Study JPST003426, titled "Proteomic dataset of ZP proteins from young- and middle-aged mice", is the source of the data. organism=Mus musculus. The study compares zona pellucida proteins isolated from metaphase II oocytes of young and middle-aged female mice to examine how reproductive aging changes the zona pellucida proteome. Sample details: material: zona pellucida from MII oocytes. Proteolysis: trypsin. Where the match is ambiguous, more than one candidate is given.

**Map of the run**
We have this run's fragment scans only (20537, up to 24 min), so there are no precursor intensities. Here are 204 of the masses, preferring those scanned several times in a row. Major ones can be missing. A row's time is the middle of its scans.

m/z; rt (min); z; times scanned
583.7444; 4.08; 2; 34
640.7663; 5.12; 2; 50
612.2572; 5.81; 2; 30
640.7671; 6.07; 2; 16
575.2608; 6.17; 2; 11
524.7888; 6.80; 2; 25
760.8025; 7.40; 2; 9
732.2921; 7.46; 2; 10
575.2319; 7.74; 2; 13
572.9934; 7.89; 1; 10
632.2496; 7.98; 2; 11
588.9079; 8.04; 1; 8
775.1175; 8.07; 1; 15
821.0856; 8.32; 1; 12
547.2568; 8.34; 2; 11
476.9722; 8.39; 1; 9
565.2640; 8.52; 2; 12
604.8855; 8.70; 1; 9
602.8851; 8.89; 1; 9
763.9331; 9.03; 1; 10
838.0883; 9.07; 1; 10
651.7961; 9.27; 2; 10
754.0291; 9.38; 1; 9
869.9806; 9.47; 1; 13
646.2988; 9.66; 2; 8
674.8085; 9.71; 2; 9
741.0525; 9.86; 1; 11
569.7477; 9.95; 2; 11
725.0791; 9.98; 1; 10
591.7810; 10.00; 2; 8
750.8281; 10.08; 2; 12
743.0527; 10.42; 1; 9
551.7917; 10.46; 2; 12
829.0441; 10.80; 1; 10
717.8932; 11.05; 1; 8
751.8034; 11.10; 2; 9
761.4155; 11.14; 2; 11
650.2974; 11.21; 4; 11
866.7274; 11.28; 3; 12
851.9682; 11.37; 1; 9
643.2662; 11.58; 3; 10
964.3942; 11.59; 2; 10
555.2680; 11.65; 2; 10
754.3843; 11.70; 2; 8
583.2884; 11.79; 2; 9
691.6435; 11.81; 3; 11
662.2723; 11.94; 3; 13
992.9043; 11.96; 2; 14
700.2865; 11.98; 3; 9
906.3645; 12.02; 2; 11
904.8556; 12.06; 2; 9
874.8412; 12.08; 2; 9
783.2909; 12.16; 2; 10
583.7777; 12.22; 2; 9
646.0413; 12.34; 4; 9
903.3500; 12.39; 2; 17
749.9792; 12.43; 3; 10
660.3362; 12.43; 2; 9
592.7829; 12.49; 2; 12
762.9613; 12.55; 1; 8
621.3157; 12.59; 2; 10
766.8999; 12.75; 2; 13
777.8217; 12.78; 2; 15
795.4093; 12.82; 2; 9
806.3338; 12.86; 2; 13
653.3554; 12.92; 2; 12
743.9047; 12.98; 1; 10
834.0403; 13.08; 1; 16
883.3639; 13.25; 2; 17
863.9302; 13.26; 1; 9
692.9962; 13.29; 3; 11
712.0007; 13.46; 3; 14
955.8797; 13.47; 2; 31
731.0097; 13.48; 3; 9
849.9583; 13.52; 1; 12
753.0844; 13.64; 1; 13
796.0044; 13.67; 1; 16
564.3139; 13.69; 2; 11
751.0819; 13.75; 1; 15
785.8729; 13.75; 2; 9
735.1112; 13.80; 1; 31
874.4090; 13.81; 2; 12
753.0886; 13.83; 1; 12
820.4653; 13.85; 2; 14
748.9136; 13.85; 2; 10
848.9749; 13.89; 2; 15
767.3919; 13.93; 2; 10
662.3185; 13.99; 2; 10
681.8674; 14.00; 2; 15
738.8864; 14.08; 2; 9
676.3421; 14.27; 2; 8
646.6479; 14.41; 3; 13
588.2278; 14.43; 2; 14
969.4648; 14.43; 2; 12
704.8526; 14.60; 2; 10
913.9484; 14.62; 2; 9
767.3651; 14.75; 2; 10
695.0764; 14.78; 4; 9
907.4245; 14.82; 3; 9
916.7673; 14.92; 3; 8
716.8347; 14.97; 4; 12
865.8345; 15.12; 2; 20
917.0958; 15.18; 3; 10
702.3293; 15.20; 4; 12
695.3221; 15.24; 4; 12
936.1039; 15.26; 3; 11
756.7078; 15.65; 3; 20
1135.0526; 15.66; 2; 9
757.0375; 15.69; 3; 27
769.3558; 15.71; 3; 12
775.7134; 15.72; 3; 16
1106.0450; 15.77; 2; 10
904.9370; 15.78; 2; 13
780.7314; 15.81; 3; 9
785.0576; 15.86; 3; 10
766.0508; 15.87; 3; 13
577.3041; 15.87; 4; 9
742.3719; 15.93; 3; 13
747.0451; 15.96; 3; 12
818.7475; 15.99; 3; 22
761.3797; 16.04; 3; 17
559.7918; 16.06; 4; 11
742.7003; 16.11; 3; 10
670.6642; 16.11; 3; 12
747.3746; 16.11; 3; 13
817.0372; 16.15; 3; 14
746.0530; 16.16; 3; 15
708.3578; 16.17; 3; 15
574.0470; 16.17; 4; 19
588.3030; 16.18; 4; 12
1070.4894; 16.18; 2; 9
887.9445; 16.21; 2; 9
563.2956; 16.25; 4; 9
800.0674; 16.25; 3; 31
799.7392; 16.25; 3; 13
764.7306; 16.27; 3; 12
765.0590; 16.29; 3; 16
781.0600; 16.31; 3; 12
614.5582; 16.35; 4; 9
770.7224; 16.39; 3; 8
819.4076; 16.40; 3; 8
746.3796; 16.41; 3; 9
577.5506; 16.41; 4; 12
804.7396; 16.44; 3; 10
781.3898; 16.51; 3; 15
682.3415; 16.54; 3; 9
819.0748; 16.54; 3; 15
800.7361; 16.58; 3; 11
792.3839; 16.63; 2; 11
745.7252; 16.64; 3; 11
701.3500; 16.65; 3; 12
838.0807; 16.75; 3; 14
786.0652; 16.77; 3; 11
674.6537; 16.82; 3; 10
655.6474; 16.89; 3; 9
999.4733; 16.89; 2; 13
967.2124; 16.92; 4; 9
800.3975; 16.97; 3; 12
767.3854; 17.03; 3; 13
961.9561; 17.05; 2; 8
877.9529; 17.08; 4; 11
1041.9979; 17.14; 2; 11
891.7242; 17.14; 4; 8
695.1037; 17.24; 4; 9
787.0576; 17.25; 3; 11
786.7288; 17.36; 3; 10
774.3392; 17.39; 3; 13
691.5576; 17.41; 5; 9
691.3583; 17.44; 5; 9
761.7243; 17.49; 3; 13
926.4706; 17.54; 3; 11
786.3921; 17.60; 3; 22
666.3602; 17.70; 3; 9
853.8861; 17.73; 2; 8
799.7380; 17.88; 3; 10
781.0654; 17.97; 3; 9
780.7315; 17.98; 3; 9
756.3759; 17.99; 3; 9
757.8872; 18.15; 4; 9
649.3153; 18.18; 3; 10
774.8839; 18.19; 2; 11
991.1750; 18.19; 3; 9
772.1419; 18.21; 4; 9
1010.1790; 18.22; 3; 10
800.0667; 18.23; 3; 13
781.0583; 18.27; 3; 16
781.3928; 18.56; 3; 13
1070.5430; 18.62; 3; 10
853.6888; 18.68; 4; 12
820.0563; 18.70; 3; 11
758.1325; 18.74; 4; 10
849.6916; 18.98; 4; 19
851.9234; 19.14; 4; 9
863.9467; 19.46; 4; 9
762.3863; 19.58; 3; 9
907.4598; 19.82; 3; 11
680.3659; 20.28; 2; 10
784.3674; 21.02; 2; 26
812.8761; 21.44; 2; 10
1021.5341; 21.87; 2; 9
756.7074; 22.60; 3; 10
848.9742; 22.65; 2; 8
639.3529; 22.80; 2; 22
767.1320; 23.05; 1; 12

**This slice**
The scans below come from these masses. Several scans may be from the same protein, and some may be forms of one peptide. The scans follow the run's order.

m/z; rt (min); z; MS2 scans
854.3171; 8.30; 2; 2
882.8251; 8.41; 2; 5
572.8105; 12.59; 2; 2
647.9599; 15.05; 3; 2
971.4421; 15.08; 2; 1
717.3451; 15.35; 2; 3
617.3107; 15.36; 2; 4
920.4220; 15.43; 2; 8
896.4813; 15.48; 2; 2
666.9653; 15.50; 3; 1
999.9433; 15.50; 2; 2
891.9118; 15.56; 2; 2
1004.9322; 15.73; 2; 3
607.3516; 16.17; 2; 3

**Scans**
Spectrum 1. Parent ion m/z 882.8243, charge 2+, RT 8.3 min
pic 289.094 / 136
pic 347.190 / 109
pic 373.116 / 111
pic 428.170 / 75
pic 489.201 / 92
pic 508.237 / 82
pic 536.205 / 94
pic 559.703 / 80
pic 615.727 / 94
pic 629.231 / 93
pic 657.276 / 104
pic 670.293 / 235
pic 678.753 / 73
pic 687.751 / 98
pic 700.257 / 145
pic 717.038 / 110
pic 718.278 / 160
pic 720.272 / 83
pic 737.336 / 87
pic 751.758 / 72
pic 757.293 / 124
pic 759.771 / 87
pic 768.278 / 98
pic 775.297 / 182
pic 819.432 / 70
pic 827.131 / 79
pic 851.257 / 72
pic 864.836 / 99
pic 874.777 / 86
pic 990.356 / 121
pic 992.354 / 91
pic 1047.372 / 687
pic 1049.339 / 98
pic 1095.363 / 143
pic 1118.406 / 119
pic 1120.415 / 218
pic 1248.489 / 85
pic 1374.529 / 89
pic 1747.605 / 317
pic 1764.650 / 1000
Assigned peaks:
ion	m/z
y5	670.293
y7 +C(+57.02)C(+57.02)	990.356
y8 +G	1047.372
y9 +A	1118.406
y9++	559.703
y11 +QQ	1374.529
b6	718.278
b7 +G	775.297
b9 +C(+57.02)C(+57.02)	1095.363
y11-H2O++	678.753
b3-H2O	373.116
b5-H2O	629.231
b6-H2O	700.257
b7-H2O	757.293
precursor	1764.650
int. AGC(+57.02)	289.094
What it could be:
1) ETC(+57.02)QQAGC(+57.02)C(+57.02)YD(+57.02)STK: 35%

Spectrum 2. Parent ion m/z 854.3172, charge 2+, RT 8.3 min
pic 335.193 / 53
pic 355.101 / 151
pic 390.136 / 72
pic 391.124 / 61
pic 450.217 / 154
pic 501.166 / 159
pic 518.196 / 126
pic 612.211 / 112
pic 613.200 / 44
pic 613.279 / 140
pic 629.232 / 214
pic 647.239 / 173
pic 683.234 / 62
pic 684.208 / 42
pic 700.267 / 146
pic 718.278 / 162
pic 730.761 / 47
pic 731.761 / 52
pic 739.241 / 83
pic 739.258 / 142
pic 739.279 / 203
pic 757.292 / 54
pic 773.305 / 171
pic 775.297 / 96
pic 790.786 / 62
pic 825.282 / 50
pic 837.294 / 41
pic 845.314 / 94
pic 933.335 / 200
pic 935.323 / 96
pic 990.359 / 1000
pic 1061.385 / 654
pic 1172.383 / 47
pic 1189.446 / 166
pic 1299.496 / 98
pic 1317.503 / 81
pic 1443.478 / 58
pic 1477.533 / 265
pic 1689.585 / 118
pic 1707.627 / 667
Assigned peaks:
ion	m/z
y3 +STK	335.193
y4 +D	450.217
y5 +Y	613.279
y6 +C(+57.02)	773.305
y7 +C(+57.02)	933.335
y8 +G	990.359
y9 +A	1061.385
y10 +Q	1189.446
y11 +Q	1317.503
y12 +C(+57.02)	1477.533
y12++	739.279
b3 +ETC(+57.02)	391.124
b5 +QQ	647.239
b6 +A	718.278
b7 +G	775.297
b8 +C(+57.02)	935.323
y11-H2O	1299.496
y12-NH3++	730.761
b4-H2O	501.166
b5-H2O	629.232
b6-H2O	700.267
b7-H2O	757.292
precursor-H2O++	845.314
precursor	1707.627
int. TC(+57.02)QQ	518.196
What it could be:
1) ETC(+57.02)QQAGC(+57.02)C(+57.02)YDSTK: 99%

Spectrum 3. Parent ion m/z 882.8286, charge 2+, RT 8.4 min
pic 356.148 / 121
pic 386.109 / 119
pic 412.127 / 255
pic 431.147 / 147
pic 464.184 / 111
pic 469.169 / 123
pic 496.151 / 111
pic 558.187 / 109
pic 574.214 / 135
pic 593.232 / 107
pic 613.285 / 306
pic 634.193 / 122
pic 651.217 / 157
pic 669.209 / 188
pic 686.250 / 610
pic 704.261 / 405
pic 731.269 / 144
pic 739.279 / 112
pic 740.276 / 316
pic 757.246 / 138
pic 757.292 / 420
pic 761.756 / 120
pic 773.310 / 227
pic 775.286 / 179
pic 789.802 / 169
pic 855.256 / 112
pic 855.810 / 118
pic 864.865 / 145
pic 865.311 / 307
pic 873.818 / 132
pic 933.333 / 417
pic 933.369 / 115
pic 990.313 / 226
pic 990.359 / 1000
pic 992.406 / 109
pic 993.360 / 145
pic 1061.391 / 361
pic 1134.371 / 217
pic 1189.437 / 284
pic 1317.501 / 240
Against scan 2, this peptide measures about 57.02 Da heavier. Recurring here: scan 2's y5, y6, y7, y8, y9, y10, y11 and y12++. Moved by the same mass: that scan's b5 to 704.261, b6 to 775.286.
Assigned peaks:
ion	m/z
y5	613.285
y6 +C(+57.02)	773.310
y7 +C(+57.02)	933.333
y8 +G	990.359
y9 +A	1061.391
y10 +Q	1189.437
y11 +Q	1317.501
y12++ +C(+57.02)	739.279
y13++ +T	789.802
b5	704.261
b6 +A	775.286
b4-H2O	558.187
b5-H2O	686.250
b6-H2O	757.292
b9-H2O	1134.371
precursor-H2O++	873.818
What it could be:
1) (+57.02)-ETC(+57.02)QQAGC(+57.02)C(+57.02)YDSTK: 55%
2) E(+57.02)TC(+57.02)QQAGC(+57.02)C(+57.02)YDSTK: 35%
The peaks do not settle the modification site.

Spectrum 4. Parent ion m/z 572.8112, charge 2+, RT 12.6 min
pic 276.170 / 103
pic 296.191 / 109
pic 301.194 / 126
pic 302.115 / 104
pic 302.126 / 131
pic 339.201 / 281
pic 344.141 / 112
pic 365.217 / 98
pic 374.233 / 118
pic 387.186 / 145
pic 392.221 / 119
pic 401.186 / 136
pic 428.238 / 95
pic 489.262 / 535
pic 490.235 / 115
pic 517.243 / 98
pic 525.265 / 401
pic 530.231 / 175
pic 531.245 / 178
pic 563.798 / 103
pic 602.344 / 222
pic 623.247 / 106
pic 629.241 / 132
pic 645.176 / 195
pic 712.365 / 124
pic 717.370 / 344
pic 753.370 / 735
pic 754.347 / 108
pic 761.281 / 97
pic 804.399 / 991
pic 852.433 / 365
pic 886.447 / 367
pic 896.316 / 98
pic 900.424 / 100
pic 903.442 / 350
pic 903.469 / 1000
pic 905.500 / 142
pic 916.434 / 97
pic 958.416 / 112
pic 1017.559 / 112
Assigned peaks:
ion	m/z
y3 +VQK	374.233
y4 +D	489.262
y5 +I	602.344
y6 +D	717.370
y7 +S	804.399
y8 +V	903.469
y8-NH3	886.447
b5-H2O	525.265
b7-H2O	753.370
b7-NH3	754.347
b8-H2O	852.433
precursor-H2O++	563.798
int. DID	344.141
What it could be:
1) QLVSDIDVQK: 99%

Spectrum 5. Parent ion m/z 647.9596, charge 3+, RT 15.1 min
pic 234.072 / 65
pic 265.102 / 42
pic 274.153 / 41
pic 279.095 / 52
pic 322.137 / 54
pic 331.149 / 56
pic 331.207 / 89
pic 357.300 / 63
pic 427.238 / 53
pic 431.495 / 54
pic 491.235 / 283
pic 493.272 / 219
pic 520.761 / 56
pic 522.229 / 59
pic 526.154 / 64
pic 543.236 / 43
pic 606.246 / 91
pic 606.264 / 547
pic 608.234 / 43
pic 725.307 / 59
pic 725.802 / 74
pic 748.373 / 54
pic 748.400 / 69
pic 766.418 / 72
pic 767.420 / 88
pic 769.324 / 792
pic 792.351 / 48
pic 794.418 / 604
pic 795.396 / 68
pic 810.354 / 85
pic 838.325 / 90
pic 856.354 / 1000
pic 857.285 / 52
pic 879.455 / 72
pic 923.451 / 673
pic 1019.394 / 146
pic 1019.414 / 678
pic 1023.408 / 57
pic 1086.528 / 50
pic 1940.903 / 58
Assigned peaks:
ion	m/z
y3 +GVR	331.207
y4 +C(+57.02)	491.235
y5 +D	606.264
y6 +Y	769.324
y7 +S	856.354
y8 +Y	1019.414
y12++	725.307
b4	493.272
b7 +PGF	794.418
b8 +E	923.451
b9 +Y	1086.528
a7	766.418
int. YD	279.095
int. SYDC(+57.02)	526.154
What it could be:
1) LHLEPGFEYSYDC(+57.02)GVR: 99%

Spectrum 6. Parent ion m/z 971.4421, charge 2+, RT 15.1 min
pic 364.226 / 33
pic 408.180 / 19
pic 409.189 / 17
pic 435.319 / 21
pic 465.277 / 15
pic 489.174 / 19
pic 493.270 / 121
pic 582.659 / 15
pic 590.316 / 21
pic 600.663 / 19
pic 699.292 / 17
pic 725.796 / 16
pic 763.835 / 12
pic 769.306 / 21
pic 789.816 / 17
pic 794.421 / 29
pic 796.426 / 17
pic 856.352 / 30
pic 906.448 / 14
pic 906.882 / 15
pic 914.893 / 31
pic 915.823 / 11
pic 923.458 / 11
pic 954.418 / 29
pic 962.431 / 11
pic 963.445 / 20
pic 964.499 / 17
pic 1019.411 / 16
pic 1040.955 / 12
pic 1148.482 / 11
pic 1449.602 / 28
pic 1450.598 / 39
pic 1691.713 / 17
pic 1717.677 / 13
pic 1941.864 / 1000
Same neutral mass as scan 5, in a different charge state and at about the same time. The peaks in common include scan 5's b4, b7, b8, y7 and y8.
Assigned peaks:
ion	m/z
y7	856.352
y8 +Y	1019.411
y9 +E	1148.482
y12 +PGF	1449.602
y13++ +E	789.816
y14 +L	1691.713
y15++ +H	914.893
b3 +LHL	364.226
b4 +E	493.270
b5 +P	590.316
b7 +GF	794.421
b8 +E	923.458
a4	465.277
precursor-H2O++	962.431
precursor	1941.864
y12 isotope	1450.598
What it could be:
1) LHLEPGFEYSYDC(+57.02)GVR: 90%

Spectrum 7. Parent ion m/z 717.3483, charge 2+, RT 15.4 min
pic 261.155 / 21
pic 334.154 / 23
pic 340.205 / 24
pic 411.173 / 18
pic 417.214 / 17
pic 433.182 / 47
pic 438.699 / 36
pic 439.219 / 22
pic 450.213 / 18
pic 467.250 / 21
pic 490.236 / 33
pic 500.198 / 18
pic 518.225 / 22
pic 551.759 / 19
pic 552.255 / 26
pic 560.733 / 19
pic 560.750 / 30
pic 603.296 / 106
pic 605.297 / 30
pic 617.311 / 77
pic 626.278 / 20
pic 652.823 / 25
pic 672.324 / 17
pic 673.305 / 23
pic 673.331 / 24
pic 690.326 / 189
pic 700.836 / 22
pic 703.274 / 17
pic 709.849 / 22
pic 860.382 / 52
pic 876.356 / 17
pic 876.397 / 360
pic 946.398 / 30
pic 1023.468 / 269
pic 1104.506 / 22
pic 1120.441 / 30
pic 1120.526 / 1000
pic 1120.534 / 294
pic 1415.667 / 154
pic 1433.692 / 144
Assigned peaks:
ion	m/z
y4	603.296
y5 +S	690.326
y6 +W	876.397
y6++	438.699
y7 +F	1023.468
y8 +P	1120.534
y9++ +L	617.311
y10++ +A	652.823
y5-H2O	672.324
y5-NH3	673.305
y8-H2O++	551.759
y8-NH3++	552.255
precursor	1433.692
int. FW	334.154
int. WSH	411.173
What it could be:
1) EALPFWSHYQR: 99%

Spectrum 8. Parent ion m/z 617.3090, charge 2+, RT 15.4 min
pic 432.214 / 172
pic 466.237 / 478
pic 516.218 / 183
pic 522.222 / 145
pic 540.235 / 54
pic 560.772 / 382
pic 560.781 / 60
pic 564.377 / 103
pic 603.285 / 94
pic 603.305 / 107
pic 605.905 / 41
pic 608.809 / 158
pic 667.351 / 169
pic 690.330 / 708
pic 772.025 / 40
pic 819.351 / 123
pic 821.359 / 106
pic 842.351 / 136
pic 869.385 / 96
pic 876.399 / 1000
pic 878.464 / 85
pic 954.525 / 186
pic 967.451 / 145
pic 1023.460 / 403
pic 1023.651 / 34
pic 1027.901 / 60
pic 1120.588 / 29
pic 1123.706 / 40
Against scan 7, the neutral mass is about 200.08 Da lighter. Recurring here: that scan's y4, y5, y6 and y7.
Assigned peaks:
ion	m/z
y3 +YQR	466.237
y4 +H	603.305
y5 +S	690.330
y6 +W	876.399
y7 +F	1023.460
y8++ +P	560.772
precursor-NH3++	608.809
int. SHYQ	516.218
What it could be:
1) LPFWSHYQR: 99%

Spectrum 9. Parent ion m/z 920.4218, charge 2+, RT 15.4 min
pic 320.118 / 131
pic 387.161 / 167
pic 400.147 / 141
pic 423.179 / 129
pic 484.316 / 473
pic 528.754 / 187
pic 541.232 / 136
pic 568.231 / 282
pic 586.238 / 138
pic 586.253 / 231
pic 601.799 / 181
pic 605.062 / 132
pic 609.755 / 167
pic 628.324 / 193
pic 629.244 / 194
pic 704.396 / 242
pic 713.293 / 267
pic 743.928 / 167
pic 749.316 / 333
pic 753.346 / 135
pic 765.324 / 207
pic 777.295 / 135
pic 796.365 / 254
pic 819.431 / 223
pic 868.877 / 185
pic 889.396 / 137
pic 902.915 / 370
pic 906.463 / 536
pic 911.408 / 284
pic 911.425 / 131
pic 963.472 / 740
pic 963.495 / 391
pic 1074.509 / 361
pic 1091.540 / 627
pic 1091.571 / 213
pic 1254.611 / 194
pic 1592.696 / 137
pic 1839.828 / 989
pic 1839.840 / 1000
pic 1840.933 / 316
Assigned peaks:
ion	m/z
y4	484.316
y6 +D(+57.02)Y	819.431
y7 +S	906.463
y8 +G	963.495
y9 +Q	1091.540
y10 +Y	1254.611
y13++ +SSY	796.365
b4	423.179
b5 +Y	586.253
b6 +Y	749.316
y9-NH3	1074.509
b5-H2O	568.231
precursor-H2O++	911.425
precursor	1839.840
What it could be:
1) TFSSYYQGSD(+57.02)YPLVR: 55%

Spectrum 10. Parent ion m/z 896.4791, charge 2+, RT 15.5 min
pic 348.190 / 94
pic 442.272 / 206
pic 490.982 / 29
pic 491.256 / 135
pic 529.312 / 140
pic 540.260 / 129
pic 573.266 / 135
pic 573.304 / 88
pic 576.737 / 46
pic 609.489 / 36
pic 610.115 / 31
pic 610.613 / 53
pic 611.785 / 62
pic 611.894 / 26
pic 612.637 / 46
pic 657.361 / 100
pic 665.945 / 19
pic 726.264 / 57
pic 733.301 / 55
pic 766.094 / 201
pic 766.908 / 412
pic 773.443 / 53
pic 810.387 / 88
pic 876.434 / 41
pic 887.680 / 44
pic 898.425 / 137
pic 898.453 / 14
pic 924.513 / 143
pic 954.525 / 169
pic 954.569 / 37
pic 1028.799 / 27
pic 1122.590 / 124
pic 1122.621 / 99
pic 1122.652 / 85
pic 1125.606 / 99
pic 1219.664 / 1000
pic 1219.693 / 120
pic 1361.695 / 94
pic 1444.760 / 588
Assigned peaks:
ion	m/z
y4	442.272
y5 +S	529.312
y6 +Q	657.361
y9 +PVT	954.525
y11 +PA	1122.621
y12 +P	1219.693
b3 +IFS	348.190
b5 +PQ	573.304
int. PQPPA	491.256
What it could be:
1) IFSPQPPAPVTQSGPLR: 90%

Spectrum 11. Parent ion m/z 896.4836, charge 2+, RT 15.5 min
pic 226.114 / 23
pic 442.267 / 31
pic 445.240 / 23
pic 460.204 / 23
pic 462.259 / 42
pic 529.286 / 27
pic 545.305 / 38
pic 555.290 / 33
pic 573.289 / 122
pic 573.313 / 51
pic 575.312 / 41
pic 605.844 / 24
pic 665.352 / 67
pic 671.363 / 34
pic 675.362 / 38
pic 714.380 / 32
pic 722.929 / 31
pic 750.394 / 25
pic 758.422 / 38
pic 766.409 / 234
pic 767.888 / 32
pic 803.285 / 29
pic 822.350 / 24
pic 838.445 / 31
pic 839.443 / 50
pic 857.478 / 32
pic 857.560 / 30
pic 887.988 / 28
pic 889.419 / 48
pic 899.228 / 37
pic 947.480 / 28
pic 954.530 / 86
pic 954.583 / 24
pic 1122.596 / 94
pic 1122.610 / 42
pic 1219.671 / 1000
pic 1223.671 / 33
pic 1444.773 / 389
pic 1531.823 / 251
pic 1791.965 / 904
Same precursor as scan 10 and at about the same time. Recurring here: that scan's b5, y4, y9, y11 and y12.
Assigned peaks:
ion	m/z
y4	442.267
y7 +TQS	758.422
y8 +V	857.478
y9 +P	954.530
y11 +PA	1122.610
y12 +P	1219.671
y14 +PQ	1444.773
y15 +S	1531.823
y15++	766.409
b4	445.240
b5 +Q	573.313
b8 +PPA	838.445
y13-H2O++	665.352
y14-NH3++	714.380
b5-H2O	555.290
b7-NH3	750.394
a5	545.305
precursor-NH3++	887.988
precursor	1791.965
What it could be:
1) IFSPQPPAPVTQSGPLR: 99%

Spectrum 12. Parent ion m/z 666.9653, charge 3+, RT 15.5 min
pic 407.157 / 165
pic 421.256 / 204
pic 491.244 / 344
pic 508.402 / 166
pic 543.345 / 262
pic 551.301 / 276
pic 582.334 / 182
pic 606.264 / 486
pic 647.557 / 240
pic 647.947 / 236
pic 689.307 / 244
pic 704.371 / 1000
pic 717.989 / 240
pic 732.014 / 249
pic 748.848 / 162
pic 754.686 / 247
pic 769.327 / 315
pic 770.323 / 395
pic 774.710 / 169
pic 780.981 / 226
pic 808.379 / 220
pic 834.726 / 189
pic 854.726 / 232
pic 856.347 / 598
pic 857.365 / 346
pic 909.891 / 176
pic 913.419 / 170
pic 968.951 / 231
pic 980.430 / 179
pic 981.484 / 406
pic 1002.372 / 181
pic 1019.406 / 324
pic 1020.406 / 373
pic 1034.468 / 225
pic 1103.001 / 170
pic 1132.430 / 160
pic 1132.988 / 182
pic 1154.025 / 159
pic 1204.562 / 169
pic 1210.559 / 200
Assigned peaks:
ion	m/z
y4	491.244
y5 +D	606.264
y6 +Y	769.327
y7 +S	856.347
y8 +Y	1019.406
b3 +(+57.02)-LHL	421.256
b6 +EPG	704.371
y8 isotope	1020.406
What it could be:
1) (+57.02)-LHLEPGFEYSYDC(+57.02)GVR: 30%
2) LH(+57.02)LEPGFEYSYDC(+57.02)GVR: 10%
The peaks do not settle the modification site.

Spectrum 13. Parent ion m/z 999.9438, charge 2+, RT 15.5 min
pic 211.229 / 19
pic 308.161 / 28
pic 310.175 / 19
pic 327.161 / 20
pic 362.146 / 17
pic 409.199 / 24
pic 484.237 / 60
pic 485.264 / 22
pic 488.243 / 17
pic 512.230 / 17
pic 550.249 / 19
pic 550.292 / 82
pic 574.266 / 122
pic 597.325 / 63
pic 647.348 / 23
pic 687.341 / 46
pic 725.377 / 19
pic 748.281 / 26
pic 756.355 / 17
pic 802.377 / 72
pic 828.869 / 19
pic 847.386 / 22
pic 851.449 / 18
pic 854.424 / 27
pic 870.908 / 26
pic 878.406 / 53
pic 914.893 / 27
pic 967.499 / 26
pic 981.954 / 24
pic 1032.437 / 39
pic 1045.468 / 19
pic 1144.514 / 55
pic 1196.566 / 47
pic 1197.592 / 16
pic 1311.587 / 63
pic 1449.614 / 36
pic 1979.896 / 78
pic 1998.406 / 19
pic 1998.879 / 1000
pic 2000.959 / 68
Assigned peaks:
ion	m/z
y12	1449.614
y15++ +HLE	914.893
b4	550.292
b5 +P	647.348
b7 +GF	851.449
precursor	1998.879
What it could be:
1) (+57.02)-LHLEPGFEYSYDC(+57.02)GVR: 35%

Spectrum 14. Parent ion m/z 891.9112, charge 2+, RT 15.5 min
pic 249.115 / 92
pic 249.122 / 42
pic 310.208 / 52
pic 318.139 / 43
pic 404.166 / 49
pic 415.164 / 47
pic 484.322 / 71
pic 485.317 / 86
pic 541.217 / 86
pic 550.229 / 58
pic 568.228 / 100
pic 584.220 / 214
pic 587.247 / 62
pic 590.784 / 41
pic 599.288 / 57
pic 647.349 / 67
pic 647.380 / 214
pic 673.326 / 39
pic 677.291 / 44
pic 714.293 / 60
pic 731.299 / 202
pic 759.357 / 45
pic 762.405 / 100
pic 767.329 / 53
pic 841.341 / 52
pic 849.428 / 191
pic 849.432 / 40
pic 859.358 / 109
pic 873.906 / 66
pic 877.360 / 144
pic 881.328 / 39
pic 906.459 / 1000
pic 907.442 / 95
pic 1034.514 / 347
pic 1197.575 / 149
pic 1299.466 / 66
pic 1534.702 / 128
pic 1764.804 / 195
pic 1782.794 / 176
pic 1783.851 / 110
Assigned peaks:
ion	m/z
y4	484.322
y5 +Y	647.380
y6 +D	762.405
y7 +S	849.432
y8 +G	906.459
y9 +Q	1034.514
y10 +Y	1197.575
y10++	599.288
y13 +SSY	1534.702
b2 +TF	249.122
b7	877.360
y10-NH3++	590.784
b3-H2O	318.139
b5-H2O	568.228
b6-H2O	731.299
b7-H2O	859.358
int. PLV	310.208
What it could be:
1) TFSSYYQGSDYPLVR: 99%

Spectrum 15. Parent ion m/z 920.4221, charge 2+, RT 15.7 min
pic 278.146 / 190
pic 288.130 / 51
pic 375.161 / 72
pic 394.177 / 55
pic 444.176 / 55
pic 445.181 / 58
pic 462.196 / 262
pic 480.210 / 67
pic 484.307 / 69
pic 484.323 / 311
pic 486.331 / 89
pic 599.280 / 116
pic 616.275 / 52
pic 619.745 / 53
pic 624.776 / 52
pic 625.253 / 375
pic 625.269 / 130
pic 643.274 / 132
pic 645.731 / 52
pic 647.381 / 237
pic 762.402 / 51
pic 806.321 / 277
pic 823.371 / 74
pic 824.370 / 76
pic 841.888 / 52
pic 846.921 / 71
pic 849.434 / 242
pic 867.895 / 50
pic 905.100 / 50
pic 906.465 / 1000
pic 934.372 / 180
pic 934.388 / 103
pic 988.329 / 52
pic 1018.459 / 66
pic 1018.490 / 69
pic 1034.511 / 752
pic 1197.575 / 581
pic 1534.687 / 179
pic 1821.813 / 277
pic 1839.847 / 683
Against scan 14, the neutral mass is about 57.02 Da heavier. Shared peaks include scan 14's y5, y6, y7, y8, y9, y10, y10++ and y13. Moved by the same mass: scan 14's b7 to 934.388.
Assigned peaks:
ion	m/z
y4	484.323
y5 +Y	647.381
y6 +D	762.402
y7 +S	849.434
y8 +G	906.465
y9 +Q	1034.511
y10 +Y	1197.575
y10++	599.280
y13 +SSY	1534.687
b4	480.210
b5 +Y	643.274
b6 +Y	806.321
b7 +Q	934.388
b2-H2O	288.130
b3-H2O	375.161
b4-H2O	462.196
b5-H2O	625.269
a2	278.146
What it could be:
1) (+57.02)-TFSSYYQGSDYPLVR: 70%

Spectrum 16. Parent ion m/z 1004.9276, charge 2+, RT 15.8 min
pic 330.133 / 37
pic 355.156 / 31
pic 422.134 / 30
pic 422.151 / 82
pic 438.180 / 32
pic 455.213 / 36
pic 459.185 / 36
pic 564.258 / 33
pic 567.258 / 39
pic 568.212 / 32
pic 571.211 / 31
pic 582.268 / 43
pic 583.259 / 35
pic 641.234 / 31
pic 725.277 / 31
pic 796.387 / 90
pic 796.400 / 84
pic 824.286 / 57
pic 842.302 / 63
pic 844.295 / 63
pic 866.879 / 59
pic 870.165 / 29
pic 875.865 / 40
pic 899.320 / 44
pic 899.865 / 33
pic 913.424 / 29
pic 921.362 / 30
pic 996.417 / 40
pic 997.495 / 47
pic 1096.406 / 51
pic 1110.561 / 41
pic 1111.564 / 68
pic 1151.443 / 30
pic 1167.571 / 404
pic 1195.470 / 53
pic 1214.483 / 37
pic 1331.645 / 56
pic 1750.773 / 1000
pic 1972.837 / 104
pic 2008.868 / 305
Assigned peaks:
ion	m/z
y4	582.268
y6 +TL	796.400
y9 +NTV	1110.561
y10 +G	1167.571
y14	1750.773
b6	842.302
b7 +G	899.320
y4-H2O	564.258
y14-H2O++	866.879
b6-H2O	824.286
b9-H2O	1096.406
b10-H2O	1195.470
precursor-NH3++	996.417
precursor	2008.868
int. PC(+57.02)YYG	641.234
What it could be:
1) EEPC(+57.02)YYGNTVTLQC(+57.02)FK: 90%

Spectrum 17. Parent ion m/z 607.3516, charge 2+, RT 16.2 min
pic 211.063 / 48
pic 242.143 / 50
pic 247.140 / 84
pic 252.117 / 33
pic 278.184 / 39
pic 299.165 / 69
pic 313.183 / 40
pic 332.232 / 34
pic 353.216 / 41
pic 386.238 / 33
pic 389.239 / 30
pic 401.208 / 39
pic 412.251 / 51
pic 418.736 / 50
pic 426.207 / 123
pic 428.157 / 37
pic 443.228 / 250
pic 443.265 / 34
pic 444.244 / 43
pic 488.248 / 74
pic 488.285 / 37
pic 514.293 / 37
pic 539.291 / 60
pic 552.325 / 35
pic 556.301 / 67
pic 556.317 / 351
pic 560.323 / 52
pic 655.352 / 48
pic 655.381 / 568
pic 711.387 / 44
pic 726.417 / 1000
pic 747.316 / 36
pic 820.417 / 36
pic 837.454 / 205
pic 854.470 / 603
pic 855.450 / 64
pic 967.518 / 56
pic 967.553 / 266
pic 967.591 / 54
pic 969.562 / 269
Assigned peaks:
ion	m/z
y4	443.228
y5 +L	556.317
y6 +V	655.381
y7 +A	726.417
y8 +Q	854.470
y9 +I	967.553
b2 +VF	247.140
b4 +IQ	488.285
y4-NH3	426.207
y5-NH3	539.291
y8-NH3	837.454
a3	332.232
int. QAV	299.165
int. IQA	313.183
int. IQAV	412.251
What it could be:
1) VFIQAVLPNGR: 99%

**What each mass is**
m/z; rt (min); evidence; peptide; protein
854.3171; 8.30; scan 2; ETC(+57.02)QQAGC(+57.02)C(+57.02)YDSTK; Zp1
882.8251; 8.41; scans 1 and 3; (+57.02)-ETC(+57.02)QQAGC(+57.02)C(+57.02)YDSTK (site uncertain); Zp1
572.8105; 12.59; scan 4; QLVSDIDVQK; Zp1
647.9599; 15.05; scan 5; LHLEPGFEYSYDC(+57.02)GVR; Zp1
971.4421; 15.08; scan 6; LHLEPGFEYSYDC(+57.02)GVR; Zp1
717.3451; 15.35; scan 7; EALPFWSHYQR; Zp1
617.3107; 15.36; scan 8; LPFWSHYQR; Zp1
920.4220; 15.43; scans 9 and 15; (+57.02)-TFSSYYQGSDYPLVR (uncertain); Zp1, if the peptide is right
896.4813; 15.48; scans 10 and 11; IFSPQPPAPVTQSGPLR; Zp1
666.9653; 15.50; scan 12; (+57.02)-LHLEPGFEYSYDC(+57.02)GVR (only a guess); Zp1, if the peptide is right
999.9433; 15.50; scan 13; (+57.02)-LHLEPGFEYSYDC(+57.02)GVR (only a guess); Zp1, if the peptide is right
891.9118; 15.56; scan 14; TFSSYYQGSDYPLVR; Zp1
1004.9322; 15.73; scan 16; EEPC(+57.02)YYGNTVTLQC(+57.02)FK; Zp1
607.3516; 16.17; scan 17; VFIQAVLPNGR; Zp1

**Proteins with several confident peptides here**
- Scans 2, 3, 4, 5, 6, 7, 8, 10, 11, 14, 16 and 17: 9 peptides of Zona pellucida sperm-binding protein 1 (Zp1, Q62005). These scans cover residues 23-38, 106-116, 245-274, 341-350, 382-398, 408-422 and 487-497 of its 623 residues. Scans 1, 9, 12, 13 and 15 may belong here too.